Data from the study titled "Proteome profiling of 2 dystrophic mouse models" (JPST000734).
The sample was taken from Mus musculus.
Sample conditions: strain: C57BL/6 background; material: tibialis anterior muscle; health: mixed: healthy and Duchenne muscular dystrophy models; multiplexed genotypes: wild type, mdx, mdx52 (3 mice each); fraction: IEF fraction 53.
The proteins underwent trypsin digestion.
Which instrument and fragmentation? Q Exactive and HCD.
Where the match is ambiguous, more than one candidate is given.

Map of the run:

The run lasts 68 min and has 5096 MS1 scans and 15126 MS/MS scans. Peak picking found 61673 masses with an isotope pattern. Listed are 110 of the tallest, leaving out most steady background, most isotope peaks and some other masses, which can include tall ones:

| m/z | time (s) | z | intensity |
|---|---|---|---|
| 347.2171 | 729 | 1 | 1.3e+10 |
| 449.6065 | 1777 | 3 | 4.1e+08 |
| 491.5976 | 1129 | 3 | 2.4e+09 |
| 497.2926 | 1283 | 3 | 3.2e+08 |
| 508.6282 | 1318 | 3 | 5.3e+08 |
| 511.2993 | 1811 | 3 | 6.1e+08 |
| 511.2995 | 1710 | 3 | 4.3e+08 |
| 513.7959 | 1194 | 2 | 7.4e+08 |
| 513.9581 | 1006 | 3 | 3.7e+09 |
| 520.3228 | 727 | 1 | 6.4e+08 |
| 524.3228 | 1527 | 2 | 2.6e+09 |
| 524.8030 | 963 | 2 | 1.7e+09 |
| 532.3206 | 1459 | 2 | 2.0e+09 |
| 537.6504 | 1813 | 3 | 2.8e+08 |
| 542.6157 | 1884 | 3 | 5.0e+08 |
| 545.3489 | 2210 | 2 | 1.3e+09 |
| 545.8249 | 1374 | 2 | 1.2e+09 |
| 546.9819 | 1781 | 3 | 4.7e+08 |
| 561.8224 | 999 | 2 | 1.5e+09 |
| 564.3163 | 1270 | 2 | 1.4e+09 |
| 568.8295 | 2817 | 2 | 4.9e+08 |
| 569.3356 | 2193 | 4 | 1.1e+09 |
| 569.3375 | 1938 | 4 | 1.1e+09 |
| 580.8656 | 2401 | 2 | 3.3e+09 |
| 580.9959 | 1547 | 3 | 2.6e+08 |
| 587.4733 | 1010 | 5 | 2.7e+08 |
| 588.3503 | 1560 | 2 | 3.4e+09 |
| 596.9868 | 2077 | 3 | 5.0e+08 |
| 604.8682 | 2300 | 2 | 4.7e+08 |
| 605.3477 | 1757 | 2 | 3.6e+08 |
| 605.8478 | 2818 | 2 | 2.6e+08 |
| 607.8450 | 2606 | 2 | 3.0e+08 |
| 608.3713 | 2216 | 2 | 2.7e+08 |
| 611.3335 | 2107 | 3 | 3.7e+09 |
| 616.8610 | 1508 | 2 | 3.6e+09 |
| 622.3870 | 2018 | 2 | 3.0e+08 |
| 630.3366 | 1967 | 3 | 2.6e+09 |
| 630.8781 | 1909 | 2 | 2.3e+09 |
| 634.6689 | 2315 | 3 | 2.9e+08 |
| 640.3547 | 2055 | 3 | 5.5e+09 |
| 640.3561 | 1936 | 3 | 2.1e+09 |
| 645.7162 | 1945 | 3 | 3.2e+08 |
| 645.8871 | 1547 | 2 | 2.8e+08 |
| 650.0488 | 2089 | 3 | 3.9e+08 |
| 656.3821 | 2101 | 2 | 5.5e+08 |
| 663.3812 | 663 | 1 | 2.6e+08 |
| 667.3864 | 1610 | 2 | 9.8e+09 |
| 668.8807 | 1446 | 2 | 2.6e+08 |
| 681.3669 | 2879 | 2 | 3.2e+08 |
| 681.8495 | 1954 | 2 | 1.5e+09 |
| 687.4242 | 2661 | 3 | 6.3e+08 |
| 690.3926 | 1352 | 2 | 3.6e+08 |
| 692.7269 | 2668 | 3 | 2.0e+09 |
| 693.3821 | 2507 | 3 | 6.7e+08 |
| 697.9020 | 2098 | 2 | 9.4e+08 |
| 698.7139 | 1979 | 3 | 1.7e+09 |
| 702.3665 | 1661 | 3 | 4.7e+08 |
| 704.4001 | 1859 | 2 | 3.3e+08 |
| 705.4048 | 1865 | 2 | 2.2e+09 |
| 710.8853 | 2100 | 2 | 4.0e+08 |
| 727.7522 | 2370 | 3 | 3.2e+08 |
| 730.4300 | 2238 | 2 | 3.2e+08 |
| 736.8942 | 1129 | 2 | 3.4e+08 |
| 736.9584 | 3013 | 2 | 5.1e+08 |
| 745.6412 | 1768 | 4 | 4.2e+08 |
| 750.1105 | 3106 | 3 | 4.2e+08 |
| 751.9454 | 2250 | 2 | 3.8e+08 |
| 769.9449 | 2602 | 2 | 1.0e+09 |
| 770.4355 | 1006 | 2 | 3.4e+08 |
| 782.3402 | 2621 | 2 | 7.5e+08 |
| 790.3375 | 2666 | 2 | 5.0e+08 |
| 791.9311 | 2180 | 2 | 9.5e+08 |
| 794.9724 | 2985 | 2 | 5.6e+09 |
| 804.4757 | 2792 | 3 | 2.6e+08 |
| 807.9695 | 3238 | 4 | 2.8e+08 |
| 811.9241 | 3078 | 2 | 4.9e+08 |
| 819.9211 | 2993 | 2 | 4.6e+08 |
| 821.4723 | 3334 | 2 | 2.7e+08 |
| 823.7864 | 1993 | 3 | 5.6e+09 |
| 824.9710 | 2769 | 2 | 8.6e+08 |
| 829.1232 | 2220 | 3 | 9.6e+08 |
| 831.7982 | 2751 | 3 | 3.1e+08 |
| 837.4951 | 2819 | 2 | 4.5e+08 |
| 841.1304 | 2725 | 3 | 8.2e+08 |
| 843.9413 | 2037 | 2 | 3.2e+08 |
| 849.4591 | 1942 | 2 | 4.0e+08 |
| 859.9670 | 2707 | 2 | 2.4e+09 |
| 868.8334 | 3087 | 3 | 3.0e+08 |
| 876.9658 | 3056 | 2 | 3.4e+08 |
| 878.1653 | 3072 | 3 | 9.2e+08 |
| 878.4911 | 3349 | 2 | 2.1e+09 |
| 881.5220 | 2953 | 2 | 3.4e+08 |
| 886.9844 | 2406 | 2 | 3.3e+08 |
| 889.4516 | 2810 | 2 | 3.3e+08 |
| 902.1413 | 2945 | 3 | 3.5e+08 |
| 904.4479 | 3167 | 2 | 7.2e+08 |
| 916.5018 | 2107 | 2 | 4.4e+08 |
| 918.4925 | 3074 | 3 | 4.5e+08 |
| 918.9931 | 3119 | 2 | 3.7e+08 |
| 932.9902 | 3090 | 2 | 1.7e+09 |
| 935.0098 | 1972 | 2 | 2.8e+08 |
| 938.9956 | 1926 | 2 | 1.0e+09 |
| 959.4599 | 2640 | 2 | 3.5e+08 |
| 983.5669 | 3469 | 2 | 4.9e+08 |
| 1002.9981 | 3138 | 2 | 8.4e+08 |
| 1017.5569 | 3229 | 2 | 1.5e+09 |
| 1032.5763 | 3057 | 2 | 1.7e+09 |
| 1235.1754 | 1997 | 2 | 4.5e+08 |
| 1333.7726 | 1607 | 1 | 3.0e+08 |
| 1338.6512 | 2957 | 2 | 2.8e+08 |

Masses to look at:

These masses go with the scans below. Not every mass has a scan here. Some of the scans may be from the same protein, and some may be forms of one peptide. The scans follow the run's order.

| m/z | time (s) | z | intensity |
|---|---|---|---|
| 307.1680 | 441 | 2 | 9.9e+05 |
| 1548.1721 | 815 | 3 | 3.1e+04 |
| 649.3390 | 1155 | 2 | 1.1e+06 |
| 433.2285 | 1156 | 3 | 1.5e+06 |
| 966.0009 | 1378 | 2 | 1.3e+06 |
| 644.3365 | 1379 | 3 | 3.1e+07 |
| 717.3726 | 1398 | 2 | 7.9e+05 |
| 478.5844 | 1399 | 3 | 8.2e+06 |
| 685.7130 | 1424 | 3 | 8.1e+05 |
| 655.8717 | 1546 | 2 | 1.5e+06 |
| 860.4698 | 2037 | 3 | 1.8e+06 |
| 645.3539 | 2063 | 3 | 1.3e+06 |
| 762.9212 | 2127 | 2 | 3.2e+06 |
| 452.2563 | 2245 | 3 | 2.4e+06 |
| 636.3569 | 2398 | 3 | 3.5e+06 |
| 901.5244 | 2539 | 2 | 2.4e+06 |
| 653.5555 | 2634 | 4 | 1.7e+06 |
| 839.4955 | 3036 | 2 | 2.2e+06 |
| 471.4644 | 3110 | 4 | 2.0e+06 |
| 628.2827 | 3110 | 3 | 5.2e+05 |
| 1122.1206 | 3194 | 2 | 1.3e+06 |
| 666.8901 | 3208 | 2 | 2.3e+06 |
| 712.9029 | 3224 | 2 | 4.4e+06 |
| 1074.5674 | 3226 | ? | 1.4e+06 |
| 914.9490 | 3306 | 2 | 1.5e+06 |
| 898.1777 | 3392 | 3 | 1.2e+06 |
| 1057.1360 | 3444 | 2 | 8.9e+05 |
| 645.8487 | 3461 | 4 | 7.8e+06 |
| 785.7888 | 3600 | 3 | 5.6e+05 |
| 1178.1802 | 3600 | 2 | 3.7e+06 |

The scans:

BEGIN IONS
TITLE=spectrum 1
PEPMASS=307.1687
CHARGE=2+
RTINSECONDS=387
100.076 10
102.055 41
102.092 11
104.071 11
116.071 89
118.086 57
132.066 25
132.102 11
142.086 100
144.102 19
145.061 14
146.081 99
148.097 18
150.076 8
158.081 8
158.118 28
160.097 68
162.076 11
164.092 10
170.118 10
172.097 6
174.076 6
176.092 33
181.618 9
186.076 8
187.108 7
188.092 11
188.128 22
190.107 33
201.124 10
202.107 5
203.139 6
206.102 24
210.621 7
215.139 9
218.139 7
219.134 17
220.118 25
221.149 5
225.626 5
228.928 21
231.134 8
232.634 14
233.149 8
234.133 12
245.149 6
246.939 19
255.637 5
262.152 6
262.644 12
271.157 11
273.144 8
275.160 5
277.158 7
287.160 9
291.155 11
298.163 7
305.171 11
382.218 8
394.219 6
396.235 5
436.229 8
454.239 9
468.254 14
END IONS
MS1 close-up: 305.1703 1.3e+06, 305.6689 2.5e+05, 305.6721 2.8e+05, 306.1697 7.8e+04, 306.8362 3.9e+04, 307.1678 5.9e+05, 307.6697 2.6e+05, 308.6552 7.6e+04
Likeliest peptide: none found

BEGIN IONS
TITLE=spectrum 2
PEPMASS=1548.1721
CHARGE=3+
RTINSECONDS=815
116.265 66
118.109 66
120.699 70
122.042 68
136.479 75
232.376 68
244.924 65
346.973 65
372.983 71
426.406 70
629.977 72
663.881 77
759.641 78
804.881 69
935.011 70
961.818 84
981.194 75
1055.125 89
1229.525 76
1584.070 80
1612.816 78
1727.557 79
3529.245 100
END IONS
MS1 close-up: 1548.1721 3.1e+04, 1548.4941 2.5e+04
Likeliest peptide: [TMT6plex]-LAARIVDTPC[Carbamidomethyl]NEMN[Deamidated]TDIFLEEIIQVGK[TMT6plex]ELGITPTIIR
Estimated probability: 0.20
Other possibilities: [TMT6plex]-LAARIVDTPC[Carbamidomethyl]N[Deamidated]EMNTDIFLEEIIQVGK[TMT6plex]ELGITPTIIR [0.20]; [TMT6plex]-LAARIVDTPC[Carbamidomethyl]NEMNTDIFLEEIIQVGK[TMT6plex]ELGITPTIIR as its M+1 isotope [0.10]; [TMT6plex]-LAARIVDTPC[Carbamidomethyl]NEMNTDIFLEEIIQ[Deamidated]VGK[TMT6plex]ELGITPTIIR [0.05]; something else [0.45]
Explained peaks (best match): 663.881 b10++, 1055.125 y17++

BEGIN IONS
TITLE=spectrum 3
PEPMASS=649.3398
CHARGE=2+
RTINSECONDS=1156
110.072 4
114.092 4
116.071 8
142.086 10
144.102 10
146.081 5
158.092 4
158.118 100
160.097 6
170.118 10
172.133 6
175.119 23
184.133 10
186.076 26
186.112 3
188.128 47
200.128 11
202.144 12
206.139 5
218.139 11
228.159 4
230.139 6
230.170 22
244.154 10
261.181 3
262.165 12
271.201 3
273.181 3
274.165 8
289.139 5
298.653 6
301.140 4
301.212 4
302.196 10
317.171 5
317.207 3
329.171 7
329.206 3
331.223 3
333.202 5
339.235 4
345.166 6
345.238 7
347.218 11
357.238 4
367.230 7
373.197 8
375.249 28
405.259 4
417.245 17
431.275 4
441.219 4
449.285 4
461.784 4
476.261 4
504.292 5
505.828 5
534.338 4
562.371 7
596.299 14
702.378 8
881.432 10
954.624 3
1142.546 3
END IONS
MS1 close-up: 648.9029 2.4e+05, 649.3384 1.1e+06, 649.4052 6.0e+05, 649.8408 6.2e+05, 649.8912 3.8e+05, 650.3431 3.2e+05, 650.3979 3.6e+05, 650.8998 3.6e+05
Likeliest peptide: [TMT6plex]-HNDVADLER
Estimated probability: 0.95
Explained peaks: 110.072 imm. H, 158.092 y1-NH3, 175.119 y1, 230.170 intact tag, 339.235 a1, 367.230 b1, 417.245 y3, 441.219 b6++, 596.299 b3, 702.378 y6, 881.432 b6

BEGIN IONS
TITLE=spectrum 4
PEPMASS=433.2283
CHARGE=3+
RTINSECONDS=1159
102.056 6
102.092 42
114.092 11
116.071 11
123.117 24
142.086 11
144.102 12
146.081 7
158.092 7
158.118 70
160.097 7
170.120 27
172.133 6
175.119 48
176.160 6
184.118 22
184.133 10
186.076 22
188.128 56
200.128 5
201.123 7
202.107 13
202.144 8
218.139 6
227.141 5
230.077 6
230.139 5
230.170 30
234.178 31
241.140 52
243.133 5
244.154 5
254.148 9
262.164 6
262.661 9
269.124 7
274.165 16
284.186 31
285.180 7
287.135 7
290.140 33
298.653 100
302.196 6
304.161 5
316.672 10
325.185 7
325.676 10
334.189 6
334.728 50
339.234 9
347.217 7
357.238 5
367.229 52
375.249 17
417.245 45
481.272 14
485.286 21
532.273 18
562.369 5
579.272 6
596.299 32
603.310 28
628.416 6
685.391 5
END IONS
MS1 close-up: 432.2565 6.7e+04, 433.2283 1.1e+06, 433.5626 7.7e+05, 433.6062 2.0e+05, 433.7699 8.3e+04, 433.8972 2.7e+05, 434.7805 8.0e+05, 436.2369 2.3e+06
The same neutral mass as scan 3, in a different charge state and at about the same time. Shared peaks include scan 3's b1, b3, y1 and y3.
Likeliest peptide: [TMT6plex]-HNDVADLER
Estimated probability: 0.99
Explained peaks: 102.056 imm. E, 158.092 y1-NH3, 175.119 y1, 184.118 b1++, 230.077 internal ND, 230.170 intact tag, 241.140 b2++, 243.133 internal LE, 287.135 y2-NH3, 290.140 b3-NH3++, 298.653 b3++, 304.161 y2, 339.234 a1, 367.229 b1, 417.245 y3, 481.272 b2, 532.273 y4, 579.272 b3-NH3, 596.299 b3, 603.310 y5

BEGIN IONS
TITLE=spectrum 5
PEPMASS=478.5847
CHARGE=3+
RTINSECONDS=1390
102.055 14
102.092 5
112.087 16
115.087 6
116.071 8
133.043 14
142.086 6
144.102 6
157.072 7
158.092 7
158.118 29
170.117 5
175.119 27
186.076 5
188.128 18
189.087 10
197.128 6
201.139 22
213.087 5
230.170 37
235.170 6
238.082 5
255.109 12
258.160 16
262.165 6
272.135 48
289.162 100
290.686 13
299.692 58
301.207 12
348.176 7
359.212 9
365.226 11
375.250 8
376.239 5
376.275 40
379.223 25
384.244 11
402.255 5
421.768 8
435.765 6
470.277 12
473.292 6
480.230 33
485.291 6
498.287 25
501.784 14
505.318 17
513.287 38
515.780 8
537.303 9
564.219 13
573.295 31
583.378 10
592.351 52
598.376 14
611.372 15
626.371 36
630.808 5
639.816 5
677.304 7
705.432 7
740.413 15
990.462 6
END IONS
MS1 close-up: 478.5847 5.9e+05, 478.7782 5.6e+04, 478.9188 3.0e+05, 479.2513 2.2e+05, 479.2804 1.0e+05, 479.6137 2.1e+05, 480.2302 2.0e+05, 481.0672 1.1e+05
Likeliest peptide: [TMT6plex]-ERLELC[Carbamidomethyl]DNR
Estimated probability: 0.99
Explained peaks: 102.055 imm. E, 112.087 imm. R-NH3, 133.043 imm. C(cam), 158.092 y1-NH3, 175.119 y1, 230.170 intact tag, 258.160 b2++, 272.135 y2-NH3, 289.162 y2, 359.212 b1, 379.223 b4++, 435.765 b5++, 498.287 b2-NH3, 515.780 b6++, 564.219 y4, 573.295 b7++, 611.372 b3-NH3, 677.304 y5, 740.413 b4-NH3

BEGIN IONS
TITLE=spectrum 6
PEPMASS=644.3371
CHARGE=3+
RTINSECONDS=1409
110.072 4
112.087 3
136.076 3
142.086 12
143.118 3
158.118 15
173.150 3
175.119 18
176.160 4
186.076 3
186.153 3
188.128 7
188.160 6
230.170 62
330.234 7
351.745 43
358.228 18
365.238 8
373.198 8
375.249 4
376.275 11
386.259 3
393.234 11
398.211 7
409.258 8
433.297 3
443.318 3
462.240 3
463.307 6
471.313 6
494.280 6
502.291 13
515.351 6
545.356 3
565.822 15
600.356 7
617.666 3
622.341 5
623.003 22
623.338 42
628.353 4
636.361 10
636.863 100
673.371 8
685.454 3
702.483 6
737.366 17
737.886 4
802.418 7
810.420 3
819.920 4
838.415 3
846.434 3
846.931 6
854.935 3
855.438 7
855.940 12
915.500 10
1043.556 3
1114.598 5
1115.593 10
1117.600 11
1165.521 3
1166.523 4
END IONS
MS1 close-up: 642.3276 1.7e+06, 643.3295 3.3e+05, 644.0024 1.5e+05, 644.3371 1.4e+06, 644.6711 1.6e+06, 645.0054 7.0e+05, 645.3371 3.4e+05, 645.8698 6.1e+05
Likeliest peptide: [TMT6plex]-YTQDTM[Oxidation]EDAVK[TMT6plex]R
Estimated probability: 0.99
Explained peaks: 112.087 imm. R-NH3, 136.076 imm. Y, 175.119 y1, 230.170 intact tag, 351.745 y4++, 365.238 a1, 393.234 b1, 409.258 y5++, 494.280 b2, 515.351 y2-NH3, 622.341 b3, 623.003 p-CH4SO+++, 623.338 p-CH4SO+++ iso1, 685.454 y4-NH3, 702.483 y4, 737.366 b4, 810.420 a5, 838.415 b5, 1165.521 b8-CH4SO, 1166.523 b8-CH4SO iso1

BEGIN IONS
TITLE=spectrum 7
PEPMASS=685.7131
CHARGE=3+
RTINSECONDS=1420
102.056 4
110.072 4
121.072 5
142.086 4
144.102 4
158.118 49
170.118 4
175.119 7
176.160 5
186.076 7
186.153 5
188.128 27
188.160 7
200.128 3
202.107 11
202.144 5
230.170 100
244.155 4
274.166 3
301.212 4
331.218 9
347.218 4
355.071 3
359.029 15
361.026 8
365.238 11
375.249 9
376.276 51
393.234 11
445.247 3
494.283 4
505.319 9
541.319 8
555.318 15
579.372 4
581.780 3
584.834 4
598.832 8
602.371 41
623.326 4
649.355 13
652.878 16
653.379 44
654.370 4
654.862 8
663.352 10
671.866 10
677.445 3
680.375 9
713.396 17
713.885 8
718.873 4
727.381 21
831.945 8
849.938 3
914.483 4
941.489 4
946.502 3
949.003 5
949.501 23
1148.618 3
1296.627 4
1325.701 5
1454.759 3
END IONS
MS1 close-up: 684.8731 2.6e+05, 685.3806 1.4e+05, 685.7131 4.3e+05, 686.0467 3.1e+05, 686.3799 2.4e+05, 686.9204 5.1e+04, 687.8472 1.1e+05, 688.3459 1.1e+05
Likeliest peptide: [TMT6plex]-YTEK[TMT6plex]ESEQPEK[TMT6plex]
Estimated probability: 0.99
Explained peaks: 102.056 imm. E, 230.170 intact tag, 244.155 y2-H2O++, 365.238 a1, 376.276 y1, 393.234 b1, 494.283 b2, 505.319 y2, 555.318 b5++, 598.832 b6++, 602.371 y3, 623.326 b3, 663.352 b7++, 713.396 y4-NH3, 718.873 b8-NH3++, 727.381 b8++, 831.945 y10++, 946.502 y6, 1325.701 b7

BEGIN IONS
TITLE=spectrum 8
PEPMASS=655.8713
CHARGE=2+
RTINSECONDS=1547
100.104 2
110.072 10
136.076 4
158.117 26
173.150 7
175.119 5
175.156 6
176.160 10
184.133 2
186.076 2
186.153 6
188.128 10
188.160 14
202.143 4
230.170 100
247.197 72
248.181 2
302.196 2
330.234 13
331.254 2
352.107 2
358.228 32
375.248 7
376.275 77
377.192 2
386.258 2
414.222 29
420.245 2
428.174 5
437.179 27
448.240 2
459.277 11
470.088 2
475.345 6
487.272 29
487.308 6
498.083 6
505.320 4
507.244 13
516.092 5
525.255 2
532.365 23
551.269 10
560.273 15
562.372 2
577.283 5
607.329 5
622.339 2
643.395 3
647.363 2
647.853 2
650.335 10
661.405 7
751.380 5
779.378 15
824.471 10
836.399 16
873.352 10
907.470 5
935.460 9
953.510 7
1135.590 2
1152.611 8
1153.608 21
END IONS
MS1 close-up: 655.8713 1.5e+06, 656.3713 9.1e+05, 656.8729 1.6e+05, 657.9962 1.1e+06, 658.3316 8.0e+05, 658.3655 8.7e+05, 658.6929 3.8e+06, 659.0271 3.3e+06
Likeliest peptide: [TMT6plex]-QEYEGVK[TMT6plex]
Estimated probability: 0.99
Explained peaks: 136.076 imm. Y, 230.170 intact tag, 330.234 a1, 358.228 b1, 376.275 y1, 459.277 a2, 475.345 y2, 487.272 b2, 532.365 y3, 622.339 a3, 643.395 y4-H2O, 647.363 p-NH3++, 650.335 b3, 661.405 y4, 751.380 a4, 779.378 b4, 824.471 y5, 836.399 b5, 907.470 a6, 935.460 b6, 953.510 y6

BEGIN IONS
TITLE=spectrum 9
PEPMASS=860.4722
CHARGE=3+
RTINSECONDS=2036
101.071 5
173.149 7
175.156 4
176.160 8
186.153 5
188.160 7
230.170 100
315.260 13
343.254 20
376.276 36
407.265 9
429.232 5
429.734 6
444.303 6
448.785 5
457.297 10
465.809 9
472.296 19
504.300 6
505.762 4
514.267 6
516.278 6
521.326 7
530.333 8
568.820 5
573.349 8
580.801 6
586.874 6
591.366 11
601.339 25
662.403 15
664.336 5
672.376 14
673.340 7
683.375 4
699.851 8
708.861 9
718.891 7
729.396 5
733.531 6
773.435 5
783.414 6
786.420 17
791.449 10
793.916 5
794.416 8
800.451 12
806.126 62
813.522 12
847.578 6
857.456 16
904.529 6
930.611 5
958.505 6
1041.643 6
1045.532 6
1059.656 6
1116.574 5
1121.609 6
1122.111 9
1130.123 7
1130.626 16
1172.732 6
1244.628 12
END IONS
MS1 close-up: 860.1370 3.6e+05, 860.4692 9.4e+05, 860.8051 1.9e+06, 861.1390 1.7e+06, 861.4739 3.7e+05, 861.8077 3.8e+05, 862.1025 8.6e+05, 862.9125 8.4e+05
Likeliest peptide: [TMT6plex]-LEEQIC[Carbamidomethyl]RLQIGNVYEAGK[TMT6plex] as its M+1 isotope
Estimated probability: 0.20
Other possibilities: [TMT6plex]-LEEQIC[Carbamidomethyl]RLQLGNVYEAGK[TMT6plex] as its M+1 isotope [0.20]; something else [0.60]
Explained peaks (best match): 101.071 imm. Q, 230.170 intact tag, 315.260 a1, 343.254 b1, 376.276 y1, 444.303 a2, 472.296 b2, 573.349 a3, 601.339 b3, 729.396 b4

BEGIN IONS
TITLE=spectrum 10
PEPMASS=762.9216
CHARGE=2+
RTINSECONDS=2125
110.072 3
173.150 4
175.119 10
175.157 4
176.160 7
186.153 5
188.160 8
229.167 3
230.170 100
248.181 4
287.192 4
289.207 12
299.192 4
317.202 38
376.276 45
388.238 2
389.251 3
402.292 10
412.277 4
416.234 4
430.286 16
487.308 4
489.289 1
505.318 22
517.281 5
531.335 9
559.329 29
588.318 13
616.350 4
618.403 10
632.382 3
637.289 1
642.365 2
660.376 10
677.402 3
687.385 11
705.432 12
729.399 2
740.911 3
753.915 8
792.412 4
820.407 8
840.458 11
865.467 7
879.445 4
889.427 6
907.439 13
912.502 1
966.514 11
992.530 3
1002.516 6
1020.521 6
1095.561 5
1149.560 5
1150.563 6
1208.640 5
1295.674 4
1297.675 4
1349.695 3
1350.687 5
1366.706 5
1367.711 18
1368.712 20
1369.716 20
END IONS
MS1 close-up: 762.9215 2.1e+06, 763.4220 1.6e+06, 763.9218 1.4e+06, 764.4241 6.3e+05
Likeliest peptide: [TMT6plex]-SLETC[Carbamidomethyl]SIEK[TMT6plex]
Estimated probability: 0.99
Explained peaks: 230.170 intact tag, 289.207 a1, 317.202 b1, 376.276 y1, 402.292 a2, 412.277 b2-H2O, 430.286 b2, 487.308 y2-H2O, 505.318 y2, 531.335 a3, 559.329 b3, 618.403 y3, 632.382 a4, 642.365 b4-H2O, 660.376 b4, 705.432 y4, 753.915 p-H2O++, 792.412 a5, 820.407 b5, 865.467 y5, 879.445 a6, 889.427 b6-H2O, 907.439 b6, 966.514 y6, 992.530 a7, 1002.516 b7-H2O, 1020.521 b7, 1095.561 y7, 1149.560 b8, 1150.563 b8 iso1, 1208.640 y8

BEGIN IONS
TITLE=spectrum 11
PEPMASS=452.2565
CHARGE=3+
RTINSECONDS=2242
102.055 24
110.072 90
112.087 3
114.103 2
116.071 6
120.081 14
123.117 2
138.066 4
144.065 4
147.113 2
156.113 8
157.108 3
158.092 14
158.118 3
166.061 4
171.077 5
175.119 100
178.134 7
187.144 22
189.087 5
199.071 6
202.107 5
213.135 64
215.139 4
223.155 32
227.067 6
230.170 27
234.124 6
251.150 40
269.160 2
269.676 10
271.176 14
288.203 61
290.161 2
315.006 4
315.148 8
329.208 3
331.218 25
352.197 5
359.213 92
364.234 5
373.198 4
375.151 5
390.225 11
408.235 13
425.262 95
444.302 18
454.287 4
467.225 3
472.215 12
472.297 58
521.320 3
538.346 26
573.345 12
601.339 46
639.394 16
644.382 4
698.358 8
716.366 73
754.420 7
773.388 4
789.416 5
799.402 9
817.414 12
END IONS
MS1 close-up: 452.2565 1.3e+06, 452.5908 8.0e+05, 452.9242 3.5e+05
Likeliest peptide: [TMT6plex]-ELEDTLHIR
Estimated probability: 0.99
Explained peaks: 102.055 imm. E, 110.072 imm. H, 112.087 imm. R-NH3, 157.108 y1-H2O, 158.092 y1-NH3, 175.119 y1, 187.144 internal TL-CO, 213.135 y3++, 215.139 internal TL, 223.155 internal LH-CO, 230.170 intact tag, 251.150 internal LH, 269.676 y4++, 271.176 y2-NH3, 288.203 y2, 331.218 a1, 352.197 internal TLH, 359.213 b1, 364.234 internal LHI, 408.235 y3-NH3, 425.262 y3, 444.302 a2, 454.287 b2-H2O, 467.225 internal DTLH, 472.297 b2, 521.320 y4-NH3, 538.346 y4, 573.345 a3, 601.339 b3, 639.394 y5, 698.358 b4-H2O, 716.366 b4, 754.420 y6, 789.416 a5, 799.402 b5-H2O, 817.414 b5

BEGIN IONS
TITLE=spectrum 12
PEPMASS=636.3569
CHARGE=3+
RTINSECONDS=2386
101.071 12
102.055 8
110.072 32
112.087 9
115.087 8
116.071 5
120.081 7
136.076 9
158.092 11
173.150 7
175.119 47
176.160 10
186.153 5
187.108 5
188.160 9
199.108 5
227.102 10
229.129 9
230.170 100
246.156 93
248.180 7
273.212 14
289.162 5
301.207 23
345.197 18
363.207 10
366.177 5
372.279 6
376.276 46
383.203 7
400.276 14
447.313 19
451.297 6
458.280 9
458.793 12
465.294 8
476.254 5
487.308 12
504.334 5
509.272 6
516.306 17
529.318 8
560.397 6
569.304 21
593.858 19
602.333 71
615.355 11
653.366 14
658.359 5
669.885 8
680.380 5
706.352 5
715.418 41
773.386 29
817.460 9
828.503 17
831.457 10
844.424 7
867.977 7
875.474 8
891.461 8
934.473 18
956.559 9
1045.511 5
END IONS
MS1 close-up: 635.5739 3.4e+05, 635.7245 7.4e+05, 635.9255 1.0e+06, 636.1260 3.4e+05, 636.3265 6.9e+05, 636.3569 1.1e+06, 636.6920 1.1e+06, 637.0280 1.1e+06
Likeliest peptide: [TMT6plex]-AVSDLLQPERPPEAR
Estimated probability: 0.99
Explained peaks: 101.071 imm. Q, 102.055 imm. E, 112.087 imm. R-NH3, 158.092 y1-NH3, 175.119 y1, 187.108 internal VS, 199.108 internal PE-CO, 227.102 internal PE, 229.129 y2-NH3, 230.170 intact tag, 246.156 y2, 273.212 a1, 301.207 b1, 363.207 y6++, 372.279 a2, 383.203 internal PER, 400.276 b2, 476.254 y8++, 487.308 b3, 569.304 y5, 602.333 b4, 653.366 y11++, 669.885 b10++, 706.352 internal PERPPE, 715.418 b5, 828.503 b6, 831.457 b13++, 934.473 y8-NH3, 956.559 b7

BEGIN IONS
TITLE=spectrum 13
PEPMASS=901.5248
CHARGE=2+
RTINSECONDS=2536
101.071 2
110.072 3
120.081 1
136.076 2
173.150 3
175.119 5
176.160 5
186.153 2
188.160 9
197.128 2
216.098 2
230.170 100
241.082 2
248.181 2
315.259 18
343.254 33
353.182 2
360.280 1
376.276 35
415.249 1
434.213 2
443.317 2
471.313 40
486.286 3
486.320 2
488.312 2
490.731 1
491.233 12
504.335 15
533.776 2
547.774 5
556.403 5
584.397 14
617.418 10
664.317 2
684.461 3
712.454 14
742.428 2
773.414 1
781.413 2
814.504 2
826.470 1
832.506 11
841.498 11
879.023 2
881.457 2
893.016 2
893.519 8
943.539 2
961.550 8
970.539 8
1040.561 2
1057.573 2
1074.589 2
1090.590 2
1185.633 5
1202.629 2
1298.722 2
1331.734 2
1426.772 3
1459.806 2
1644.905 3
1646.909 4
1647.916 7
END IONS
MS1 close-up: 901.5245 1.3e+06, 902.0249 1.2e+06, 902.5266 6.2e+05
Likeliest peptide: [TMT6plex]-LQLQEESQLQK[TMT6plex]
Estimated probability: 0.99
Explained peaks: 101.071 imm. Q, 216.098 internal SQ, 230.170 intact tag, 315.259 a1, 343.254 b1, 376.276 y1, 443.317 a2, 471.313 b2, 504.335 y2, 556.403 a3, 584.397 b3, 617.418 y3, 684.461 a4, 712.454 b4, 814.504 y5-H2O, 832.506 y5, 841.498 b5, 893.016 p-NH3++, 943.539 y6-H2O, 961.550 y6, 970.539 b6, 1057.573 b7, 1090.590 y7, 1185.633 b8, 1298.722 b9, 1331.734 y9, 1426.772 b10, 1459.806 y10

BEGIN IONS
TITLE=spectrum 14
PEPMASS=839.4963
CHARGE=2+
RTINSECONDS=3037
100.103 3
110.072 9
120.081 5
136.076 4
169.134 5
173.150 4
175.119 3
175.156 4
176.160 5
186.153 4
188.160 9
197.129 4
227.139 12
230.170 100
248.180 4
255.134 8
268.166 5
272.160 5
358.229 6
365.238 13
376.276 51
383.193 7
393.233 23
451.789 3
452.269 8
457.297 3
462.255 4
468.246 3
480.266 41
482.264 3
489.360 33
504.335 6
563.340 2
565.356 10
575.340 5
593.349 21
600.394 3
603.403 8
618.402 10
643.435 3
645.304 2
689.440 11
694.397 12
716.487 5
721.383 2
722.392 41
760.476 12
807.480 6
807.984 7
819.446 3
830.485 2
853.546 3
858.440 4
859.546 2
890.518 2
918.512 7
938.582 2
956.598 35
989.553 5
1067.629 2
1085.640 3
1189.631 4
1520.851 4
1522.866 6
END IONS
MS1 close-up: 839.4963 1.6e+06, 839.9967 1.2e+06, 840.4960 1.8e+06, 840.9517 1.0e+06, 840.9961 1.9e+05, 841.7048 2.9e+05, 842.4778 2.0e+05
Likeliest peptide: [TMT6plex]-YSLEPVAAELK[TMT6plex]
Estimated probability: 0.99
Explained peaks: 136.076 imm. Y, 169.134 internal PV-CO, 197.129 internal PV, 230.170 intact tag, 268.166 internal PVA, 365.238 a1, 376.276 y1, 393.233 b1, 452.269 a2, 462.255 b2-H2O, 468.246 internal PVAAE, 480.266 b2, 489.360 y2, 565.356 a3, 575.340 b3-H2O, 593.349 b3, 600.394 y3-H2O, 618.402 y3, 689.440 y4, 694.397 a4, 722.392 b4, 760.476 y5, 819.446 b5, 830.485 p-H2O++, 859.546 y6, 890.518 a6, 918.512 b6, 938.582 y7-H2O, 956.598 y7, 989.553 b7, 1067.629 y8-H2O, 1085.640 y8, 1189.631 b9

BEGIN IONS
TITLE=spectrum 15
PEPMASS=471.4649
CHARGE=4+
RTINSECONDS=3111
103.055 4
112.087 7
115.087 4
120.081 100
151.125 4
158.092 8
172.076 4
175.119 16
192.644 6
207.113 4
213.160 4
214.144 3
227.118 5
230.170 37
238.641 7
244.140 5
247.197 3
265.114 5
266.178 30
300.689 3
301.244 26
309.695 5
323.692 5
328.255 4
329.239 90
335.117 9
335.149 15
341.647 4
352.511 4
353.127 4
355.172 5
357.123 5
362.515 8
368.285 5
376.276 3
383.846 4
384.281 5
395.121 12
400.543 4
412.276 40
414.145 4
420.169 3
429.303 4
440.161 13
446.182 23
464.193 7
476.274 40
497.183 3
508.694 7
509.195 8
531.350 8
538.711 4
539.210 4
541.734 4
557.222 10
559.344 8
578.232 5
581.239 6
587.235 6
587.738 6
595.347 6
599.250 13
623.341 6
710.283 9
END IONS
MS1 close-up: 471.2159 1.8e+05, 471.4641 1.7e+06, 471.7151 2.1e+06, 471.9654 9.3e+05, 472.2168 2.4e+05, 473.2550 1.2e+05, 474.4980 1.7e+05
Likeliest peptide: [TMT6plex]-VM[Oxidation]FSPFGQIEEC[Carbamidomethyl]R plus a calcium ion in place of two protons (+37.947 Da), site not determined
Estimated probability: 0.90
Explained peaks: 112.087 imm. R-NH3, 120.081 imm. F, 158.092 y1-NH3, 175.119 y1, 230.170 intact tag, 301.244 a1, 329.239 b1, 335.149 y2, 412.276 b2-CH4SO, 446.182 y3-H2O, 464.193 y3, 476.274 b2, 538.711 y8++, 539.210 y8++ iso1, 559.344 b3-CH4SO, 578.232 y9-H2O++, 587.235 y9++, 587.738 y9++ iso1, 595.347 a3, 623.341 b3, 710.283 internal PFGQIE[Cation:Ca]

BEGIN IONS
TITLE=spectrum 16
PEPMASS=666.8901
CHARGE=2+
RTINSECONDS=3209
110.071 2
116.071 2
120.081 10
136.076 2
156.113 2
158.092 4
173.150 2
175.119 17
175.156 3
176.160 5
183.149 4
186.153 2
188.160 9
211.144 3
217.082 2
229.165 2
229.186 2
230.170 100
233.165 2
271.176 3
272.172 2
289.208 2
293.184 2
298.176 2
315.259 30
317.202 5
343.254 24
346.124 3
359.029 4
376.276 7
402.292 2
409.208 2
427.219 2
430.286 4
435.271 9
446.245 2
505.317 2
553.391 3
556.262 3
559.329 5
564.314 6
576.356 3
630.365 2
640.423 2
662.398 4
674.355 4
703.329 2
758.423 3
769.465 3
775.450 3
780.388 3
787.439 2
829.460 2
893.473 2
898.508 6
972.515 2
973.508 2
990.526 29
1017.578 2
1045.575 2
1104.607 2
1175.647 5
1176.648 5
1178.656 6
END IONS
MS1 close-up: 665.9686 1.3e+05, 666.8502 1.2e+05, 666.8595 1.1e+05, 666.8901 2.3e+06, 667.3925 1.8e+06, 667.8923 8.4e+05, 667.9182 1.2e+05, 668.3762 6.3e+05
Likeliest peptide: [TMT6plex]-IPLSEEFLR
Estimated probability: 0.99
Explained peaks: 120.081 imm. F, 158.092 y1-NH3, 175.119 y1, 230.170 intact tag, 271.176 y2-NH3, 298.176 internal PLS, 315.259 a1, 343.254 b1, 346.124 internal SEE, 427.219 internal PLSE, 435.271 y3, 553.391 b3, 556.262 internal PLSEE, 564.314 y4, 640.423 b4, 703.329 internal PLSEEF, 769.465 b5, 780.388 y6, 893.473 y7, 898.508 b6, 972.515 y8-H2O, 973.508 y8-NH3, 990.526 y8, 1045.575 b7
Looks chimeric with: [TMT6plex]-SLEAQAEK[TMT6plex] [z=2] - 376.276 y1, 430.286 b2, 505.317 y2, 559.329 b3, 576.356 y3, 630.365 b4, 758.423 b5, 775.450 y5, 829.460 b6, 1017.578 y7

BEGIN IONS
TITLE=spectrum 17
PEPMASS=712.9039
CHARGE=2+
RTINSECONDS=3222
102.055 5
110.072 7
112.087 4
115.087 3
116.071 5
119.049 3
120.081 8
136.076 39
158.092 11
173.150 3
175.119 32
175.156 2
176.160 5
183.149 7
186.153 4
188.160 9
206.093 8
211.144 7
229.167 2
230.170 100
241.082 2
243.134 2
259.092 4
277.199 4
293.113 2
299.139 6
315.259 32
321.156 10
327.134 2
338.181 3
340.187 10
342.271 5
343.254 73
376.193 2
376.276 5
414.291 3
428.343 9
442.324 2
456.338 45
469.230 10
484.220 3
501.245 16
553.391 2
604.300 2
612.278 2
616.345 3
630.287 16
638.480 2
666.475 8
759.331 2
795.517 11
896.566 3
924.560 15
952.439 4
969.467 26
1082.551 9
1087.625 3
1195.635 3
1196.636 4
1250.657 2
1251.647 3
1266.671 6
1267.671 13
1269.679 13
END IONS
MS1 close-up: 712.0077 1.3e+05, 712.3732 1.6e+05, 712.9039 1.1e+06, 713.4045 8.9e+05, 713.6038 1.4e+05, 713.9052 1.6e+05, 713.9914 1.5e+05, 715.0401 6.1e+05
Likeliest peptide: [TMT6plex]-LLPLEEYYR
Estimated probability: 0.99
Explained peaks: 102.055 imm. E, 112.087 imm. R-NH3, 136.076 imm. Y, 158.092 y1-NH3, 175.119 y1, 183.149 internal LP-CO, 211.144 internal LP, 230.170 intact tag, 241.082 internal EE-H2O, 243.134 internal LE, 259.092 internal EE, 293.113 internal EY, 299.139 internal YY-CO, 315.259 a1, 321.156 y2-NH3, 327.134 internal YY, 338.181 y2, 340.187 internal PLE, 343.254 b1, 428.343 a2, 456.338 b2, 469.230 internal PLEE, 484.220 y3-NH3, 501.245 y3, 553.391 b3, 612.278 y4-H2O, 630.287 y4, 638.480 a4, 666.475 b4, 759.331 y5, 795.517 b5, 896.566 a6, 924.560 b6, 952.439 y7-NH3, 969.467 y7, 1082.551 y8, 1087.625 b7

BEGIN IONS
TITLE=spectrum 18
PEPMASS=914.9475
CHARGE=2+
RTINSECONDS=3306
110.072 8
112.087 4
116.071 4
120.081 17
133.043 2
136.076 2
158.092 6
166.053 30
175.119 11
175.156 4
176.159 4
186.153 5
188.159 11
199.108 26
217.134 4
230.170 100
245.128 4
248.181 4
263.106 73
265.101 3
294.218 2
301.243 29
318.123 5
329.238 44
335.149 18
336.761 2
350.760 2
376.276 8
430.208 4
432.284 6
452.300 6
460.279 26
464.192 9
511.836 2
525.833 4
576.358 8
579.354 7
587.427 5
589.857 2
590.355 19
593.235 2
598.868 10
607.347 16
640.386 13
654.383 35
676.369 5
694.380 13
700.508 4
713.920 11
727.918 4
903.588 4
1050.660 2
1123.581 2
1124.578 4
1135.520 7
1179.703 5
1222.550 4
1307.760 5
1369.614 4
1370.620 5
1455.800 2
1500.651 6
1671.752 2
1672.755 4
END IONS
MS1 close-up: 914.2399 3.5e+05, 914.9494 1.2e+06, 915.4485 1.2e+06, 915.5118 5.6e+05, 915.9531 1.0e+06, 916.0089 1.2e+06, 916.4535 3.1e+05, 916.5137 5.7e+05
Relative to scan 15, this peptide measures about 53.95 Da lighter. The peaks in common include scan 15's b1, y1, y2 and y3.
Likeliest peptide: [TMT6plex]-VMFSPFGQIEEC[Carbamidomethyl]R
Estimated probability: 0.99
Explained peaks: 112.087 imm. R-NH3, 120.081 imm. F, 133.043 imm. C(cam), 158.092 y1-NH3, 175.119 y1, 230.170 intact tag, 301.243 a1, 318.123 y2-NH3, 329.238 b1, 335.149 y2, 430.208 internal PFGQ, 432.284 a2, 460.279 b2, 464.192 y3, 579.354 a3, 593.235 y4, 607.347 b3, 676.369 b4-H2O, 694.380 b4, 1123.581 b8, 1135.520 y9, 1222.550 y10, 1369.614 y11, 1370.620 y11 iso1, 1500.651 y12

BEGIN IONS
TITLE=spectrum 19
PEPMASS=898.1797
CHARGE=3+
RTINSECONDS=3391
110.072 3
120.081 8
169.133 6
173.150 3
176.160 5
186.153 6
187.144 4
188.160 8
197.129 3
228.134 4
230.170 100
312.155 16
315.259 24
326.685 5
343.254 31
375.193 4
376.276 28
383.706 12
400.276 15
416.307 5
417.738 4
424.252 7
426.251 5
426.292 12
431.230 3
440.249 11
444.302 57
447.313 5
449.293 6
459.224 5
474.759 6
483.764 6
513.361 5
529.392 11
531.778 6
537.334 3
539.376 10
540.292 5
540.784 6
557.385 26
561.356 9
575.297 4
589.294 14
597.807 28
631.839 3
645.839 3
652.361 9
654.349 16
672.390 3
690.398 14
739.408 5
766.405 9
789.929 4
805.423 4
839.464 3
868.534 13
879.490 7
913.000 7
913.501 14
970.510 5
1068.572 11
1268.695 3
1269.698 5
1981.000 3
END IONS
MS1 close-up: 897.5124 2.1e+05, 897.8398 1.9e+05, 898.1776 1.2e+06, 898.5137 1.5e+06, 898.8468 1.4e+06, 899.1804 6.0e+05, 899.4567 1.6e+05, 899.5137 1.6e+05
Likeliest peptide: [TMT6plex]-ITLPVDFVTAD[Dehydrated]K[TMT6plex]FDENAK[TMT6plex]
Estimated probability: 0.80
Other possibilities: something else [0.20]
Explained peaks: 120.081 imm. F, 169.133 internal PV-CO, 197.129 internal PV, 230.170 intact tag, 312.155 internal PVD, 315.259 a1, 343.254 b1, 376.276 y1, 416.307 a2, 426.292 b2-H2O, 444.302 b2, 447.313 y2, 459.224 internal PVDF, 529.392 a3, 539.376 b3-H2O, 557.385 b3, 561.356 y3, 672.390 y4-H2O, 690.398 y4, 739.408 y9++, 789.929 y10++, 805.423 y5, 839.464 y11++, 868.534 b6, 913.000 y12++, 913.501 y12++ iso1, 970.510 y13++, 1068.572 y15++

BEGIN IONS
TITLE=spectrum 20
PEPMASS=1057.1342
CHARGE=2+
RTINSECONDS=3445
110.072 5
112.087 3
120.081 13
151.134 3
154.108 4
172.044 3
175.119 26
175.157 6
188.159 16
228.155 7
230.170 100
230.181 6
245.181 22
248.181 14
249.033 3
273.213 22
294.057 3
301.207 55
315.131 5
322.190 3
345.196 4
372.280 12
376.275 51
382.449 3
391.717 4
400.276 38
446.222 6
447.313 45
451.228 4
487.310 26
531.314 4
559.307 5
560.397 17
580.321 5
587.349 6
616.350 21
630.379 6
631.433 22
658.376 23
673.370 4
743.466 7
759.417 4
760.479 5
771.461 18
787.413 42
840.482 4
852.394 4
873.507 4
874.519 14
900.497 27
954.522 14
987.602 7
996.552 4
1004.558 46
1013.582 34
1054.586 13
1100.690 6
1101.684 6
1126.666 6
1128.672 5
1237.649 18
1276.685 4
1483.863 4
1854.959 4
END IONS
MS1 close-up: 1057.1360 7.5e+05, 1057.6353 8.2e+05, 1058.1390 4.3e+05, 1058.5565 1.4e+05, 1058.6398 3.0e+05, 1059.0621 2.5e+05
Likeliest peptide: [TMT6plex]-AVSEGNLLLLNEALAK[TMT6plex]
Estimated probability: 0.99
Explained peaks: 230.170 intact tag, 273.213 a1, 301.207 b1, 315.131 internal NEA, 372.280 a2, 376.275 y1, 400.276 b2, 447.313 y2, 487.310 b3, 560.397 y3, 616.350 b4, 631.433 y4, 673.370 b5, 759.417 a6, 760.479 y5, 787.413 b6, 874.519 y6, 900.497 b7, 987.602 y7, 996.552 b8-NH3, 1013.582 b8, 1100.690 y8, 1101.684 y8 iso1, 1126.666 b9

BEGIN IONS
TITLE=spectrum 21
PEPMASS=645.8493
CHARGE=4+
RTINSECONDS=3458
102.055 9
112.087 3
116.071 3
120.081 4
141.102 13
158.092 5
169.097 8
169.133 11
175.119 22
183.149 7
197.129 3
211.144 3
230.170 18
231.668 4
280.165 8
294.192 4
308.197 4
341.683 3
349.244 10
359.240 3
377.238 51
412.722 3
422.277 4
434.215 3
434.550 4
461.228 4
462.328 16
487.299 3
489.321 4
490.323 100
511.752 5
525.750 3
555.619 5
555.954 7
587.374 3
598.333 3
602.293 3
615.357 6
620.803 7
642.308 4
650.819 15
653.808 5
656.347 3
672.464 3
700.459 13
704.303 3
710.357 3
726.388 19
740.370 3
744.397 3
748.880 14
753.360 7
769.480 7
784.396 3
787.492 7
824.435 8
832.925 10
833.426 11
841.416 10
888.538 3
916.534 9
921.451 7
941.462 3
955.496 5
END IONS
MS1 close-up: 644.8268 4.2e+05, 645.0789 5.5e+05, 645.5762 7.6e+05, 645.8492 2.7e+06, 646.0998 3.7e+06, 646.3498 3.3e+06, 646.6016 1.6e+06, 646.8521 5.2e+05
Likeliest peptide: no peptide assigned

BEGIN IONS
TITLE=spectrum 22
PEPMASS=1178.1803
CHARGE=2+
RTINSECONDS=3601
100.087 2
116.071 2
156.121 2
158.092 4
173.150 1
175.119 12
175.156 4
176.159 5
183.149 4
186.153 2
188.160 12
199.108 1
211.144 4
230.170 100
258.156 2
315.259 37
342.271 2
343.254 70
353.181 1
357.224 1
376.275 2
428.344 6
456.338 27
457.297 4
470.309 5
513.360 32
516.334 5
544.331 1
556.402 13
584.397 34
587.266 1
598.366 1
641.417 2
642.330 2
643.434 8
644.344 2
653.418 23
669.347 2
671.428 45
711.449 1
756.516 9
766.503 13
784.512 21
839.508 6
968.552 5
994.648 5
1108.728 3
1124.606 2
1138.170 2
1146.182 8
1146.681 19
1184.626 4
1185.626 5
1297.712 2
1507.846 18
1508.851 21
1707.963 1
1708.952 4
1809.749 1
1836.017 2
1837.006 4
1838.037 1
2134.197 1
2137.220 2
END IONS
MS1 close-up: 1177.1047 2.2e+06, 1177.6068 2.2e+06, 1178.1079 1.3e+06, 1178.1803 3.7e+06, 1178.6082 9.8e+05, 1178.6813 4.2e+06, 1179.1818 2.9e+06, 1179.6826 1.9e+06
Likeliest peptide: [TMT6plex]-LLGASLPLLSEEQLQLVM[Oxidation]R
Estimated probability: 0.90
Explained peaks: 158.092 y1-NH3, 175.119 y1, 183.149 internal LP-CO, 211.144 internal LP, 230.170 intact tag, 258.156 y2-CH4SO, 315.259 a1, 343.254 b1, 357.224 y3-CH4SO, 428.344 a2, 456.338 b2, 470.309 y4-CH4SO, 513.360 b3, 556.402 a4, 584.397 b4, 598.366 y5-CH4SO, 643.434 a5, 653.418 b5-H2O, 669.347 internal PLLSEE, 671.428 b5, 711.449 y6-CH4SO, 756.516 a6, 766.503 b6-H2O, 784.512 b6, 839.508 y7-CH4SO, 968.552 y8-CH4SO, 994.648 b8, 1146.182 p-CH4SO++, 1146.681 p-CH4SO++ iso1, 1184.626 y10-CH4SO, 1185.626 y10-CH4SO iso1, 1297.712 y11-CH4SO, 1507.846 y13-CH4SO, 1508.851 y13-CH4SO iso1, 1707.963 y15-CH4SO, 1836.017 y17-CH4SO, 1837.006 y17-CH4SO iso1

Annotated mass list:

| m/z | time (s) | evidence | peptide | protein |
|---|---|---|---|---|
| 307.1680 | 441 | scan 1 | unknown | - |
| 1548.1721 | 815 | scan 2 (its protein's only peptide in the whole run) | [TMT6plex]-LAARIVDTPC[Carbamidomethyl]NEMN[Deamidated]TDIFLEEIIQVGK[TMT6plex]ELGITPTIIR (only a guess) | Npepl1, if the peptide is right (rests on one peptide) |
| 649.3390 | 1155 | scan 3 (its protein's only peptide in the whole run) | [TMT6plex]-HNDVADLER | Sptlc1 (rests on one peptide) |
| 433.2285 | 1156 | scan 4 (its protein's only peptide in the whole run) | [TMT6plex]-HNDVADLER | Sptlc1 (rests on one peptide) |
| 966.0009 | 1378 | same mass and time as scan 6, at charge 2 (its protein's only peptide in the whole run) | [TMT6plex]-YTQDTM[Oxidation]EDAVK[TMT6plex]R | Vwa5a (rests on one peptide) |
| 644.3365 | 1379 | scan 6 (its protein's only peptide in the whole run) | [TMT6plex]-YTQDTM[Oxidation]EDAVK[TMT6plex]R | Vwa5a (rests on one peptide) |
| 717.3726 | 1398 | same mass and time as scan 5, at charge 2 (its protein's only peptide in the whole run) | [TMT6plex]-ERLELC[Carbamidomethyl]DNR | Uqcrh (rests on one peptide) |
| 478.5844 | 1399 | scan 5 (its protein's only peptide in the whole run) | [TMT6plex]-ERLELC[Carbamidomethyl]DNR | Uqcrh (rests on one peptide) |
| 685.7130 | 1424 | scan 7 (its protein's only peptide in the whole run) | [TMT6plex]-YTEK[TMT6plex]ESEQPEK[TMT6plex] | Rbbp6 (rests on one peptide) |
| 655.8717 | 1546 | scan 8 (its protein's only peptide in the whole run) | [TMT6plex]-QEYEGVK[TMT6plex] | Smc5 (rests on one peptide) |
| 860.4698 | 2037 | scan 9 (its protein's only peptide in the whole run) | [TMT6plex]-LEEQIC[Carbamidomethyl]RLQIGNVYEAGK[TMT6plex] as its M+1 isotope (only a guess) | Haus6, if the peptide is right (rests on one peptide) |
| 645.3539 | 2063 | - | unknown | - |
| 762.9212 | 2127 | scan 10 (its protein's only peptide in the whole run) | [TMT6plex]-SLETC[Carbamidomethyl]SIEK[TMT6plex] | Pstpip2 (rests on one peptide) |
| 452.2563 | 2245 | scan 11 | [TMT6plex]-ELEDTLHIR | Rb1cc1 |
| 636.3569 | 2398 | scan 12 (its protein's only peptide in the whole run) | [TMT6plex]-AVSDLLQPERPPEAR | Tsc2 (rests on one peptide) |
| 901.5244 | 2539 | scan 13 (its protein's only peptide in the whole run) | [TMT6plex]-LQLQEESQLQK[TMT6plex] | Hsdl2 (rests on one peptide) |
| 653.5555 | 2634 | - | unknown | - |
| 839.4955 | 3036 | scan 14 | [TMT6plex]-YSLEPVAAELK[TMT6plex] | Pgk1 |
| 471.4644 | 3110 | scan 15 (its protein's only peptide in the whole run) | [TMT6plex]-VM[Oxidation]FSPFGQIEEC[Carbamidomethyl]R with a calcium ion in place of two protons (+37.947 Da); the site is not settled | Celf2 (rests on one peptide) |
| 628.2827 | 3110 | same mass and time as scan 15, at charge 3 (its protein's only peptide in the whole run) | [TMT6plex]-VM[Oxidation]FSPFGQIEEC[Carbamidomethyl]R with a calcium ion in place of two protons (+37.947 Da) (unlocalised) | Celf2 (rests on one peptide) |
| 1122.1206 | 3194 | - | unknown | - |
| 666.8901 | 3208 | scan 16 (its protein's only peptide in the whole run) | [TMT6plex]-IPLSEEFLR | Aox1 (rests on one peptide) |
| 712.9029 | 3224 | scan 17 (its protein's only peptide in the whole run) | [TMT6plex]-LLPLEEYYR | Ehd3 (rests on one peptide) |
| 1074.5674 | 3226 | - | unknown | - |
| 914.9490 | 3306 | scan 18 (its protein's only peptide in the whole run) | [TMT6plex]-VMFSPFGQIEEC[Carbamidomethyl]R | Celf2 (rests on one peptide) |
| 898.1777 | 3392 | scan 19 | [TMT6plex]-ITLPVDFVTAD[Dehydrated]K[TMT6plex]FDENAK[TMT6plex] (uncertain) | Pgk1, if the peptide is right |
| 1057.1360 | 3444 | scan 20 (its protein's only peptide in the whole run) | [TMT6plex]-AVSEGNLLLLNEALAK[TMT6plex] | Pcid2 (rests on one peptide) |
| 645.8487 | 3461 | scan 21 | unknown | - |
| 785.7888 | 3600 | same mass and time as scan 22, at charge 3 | [TMT6plex]-LLGASLPLLSEEQLQLVM[Oxidation]R | Mybbp1a |
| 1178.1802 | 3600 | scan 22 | [TMT6plex]-LLGASLPLLSEEQLQLVM[Oxidation]R | Mybbp1a |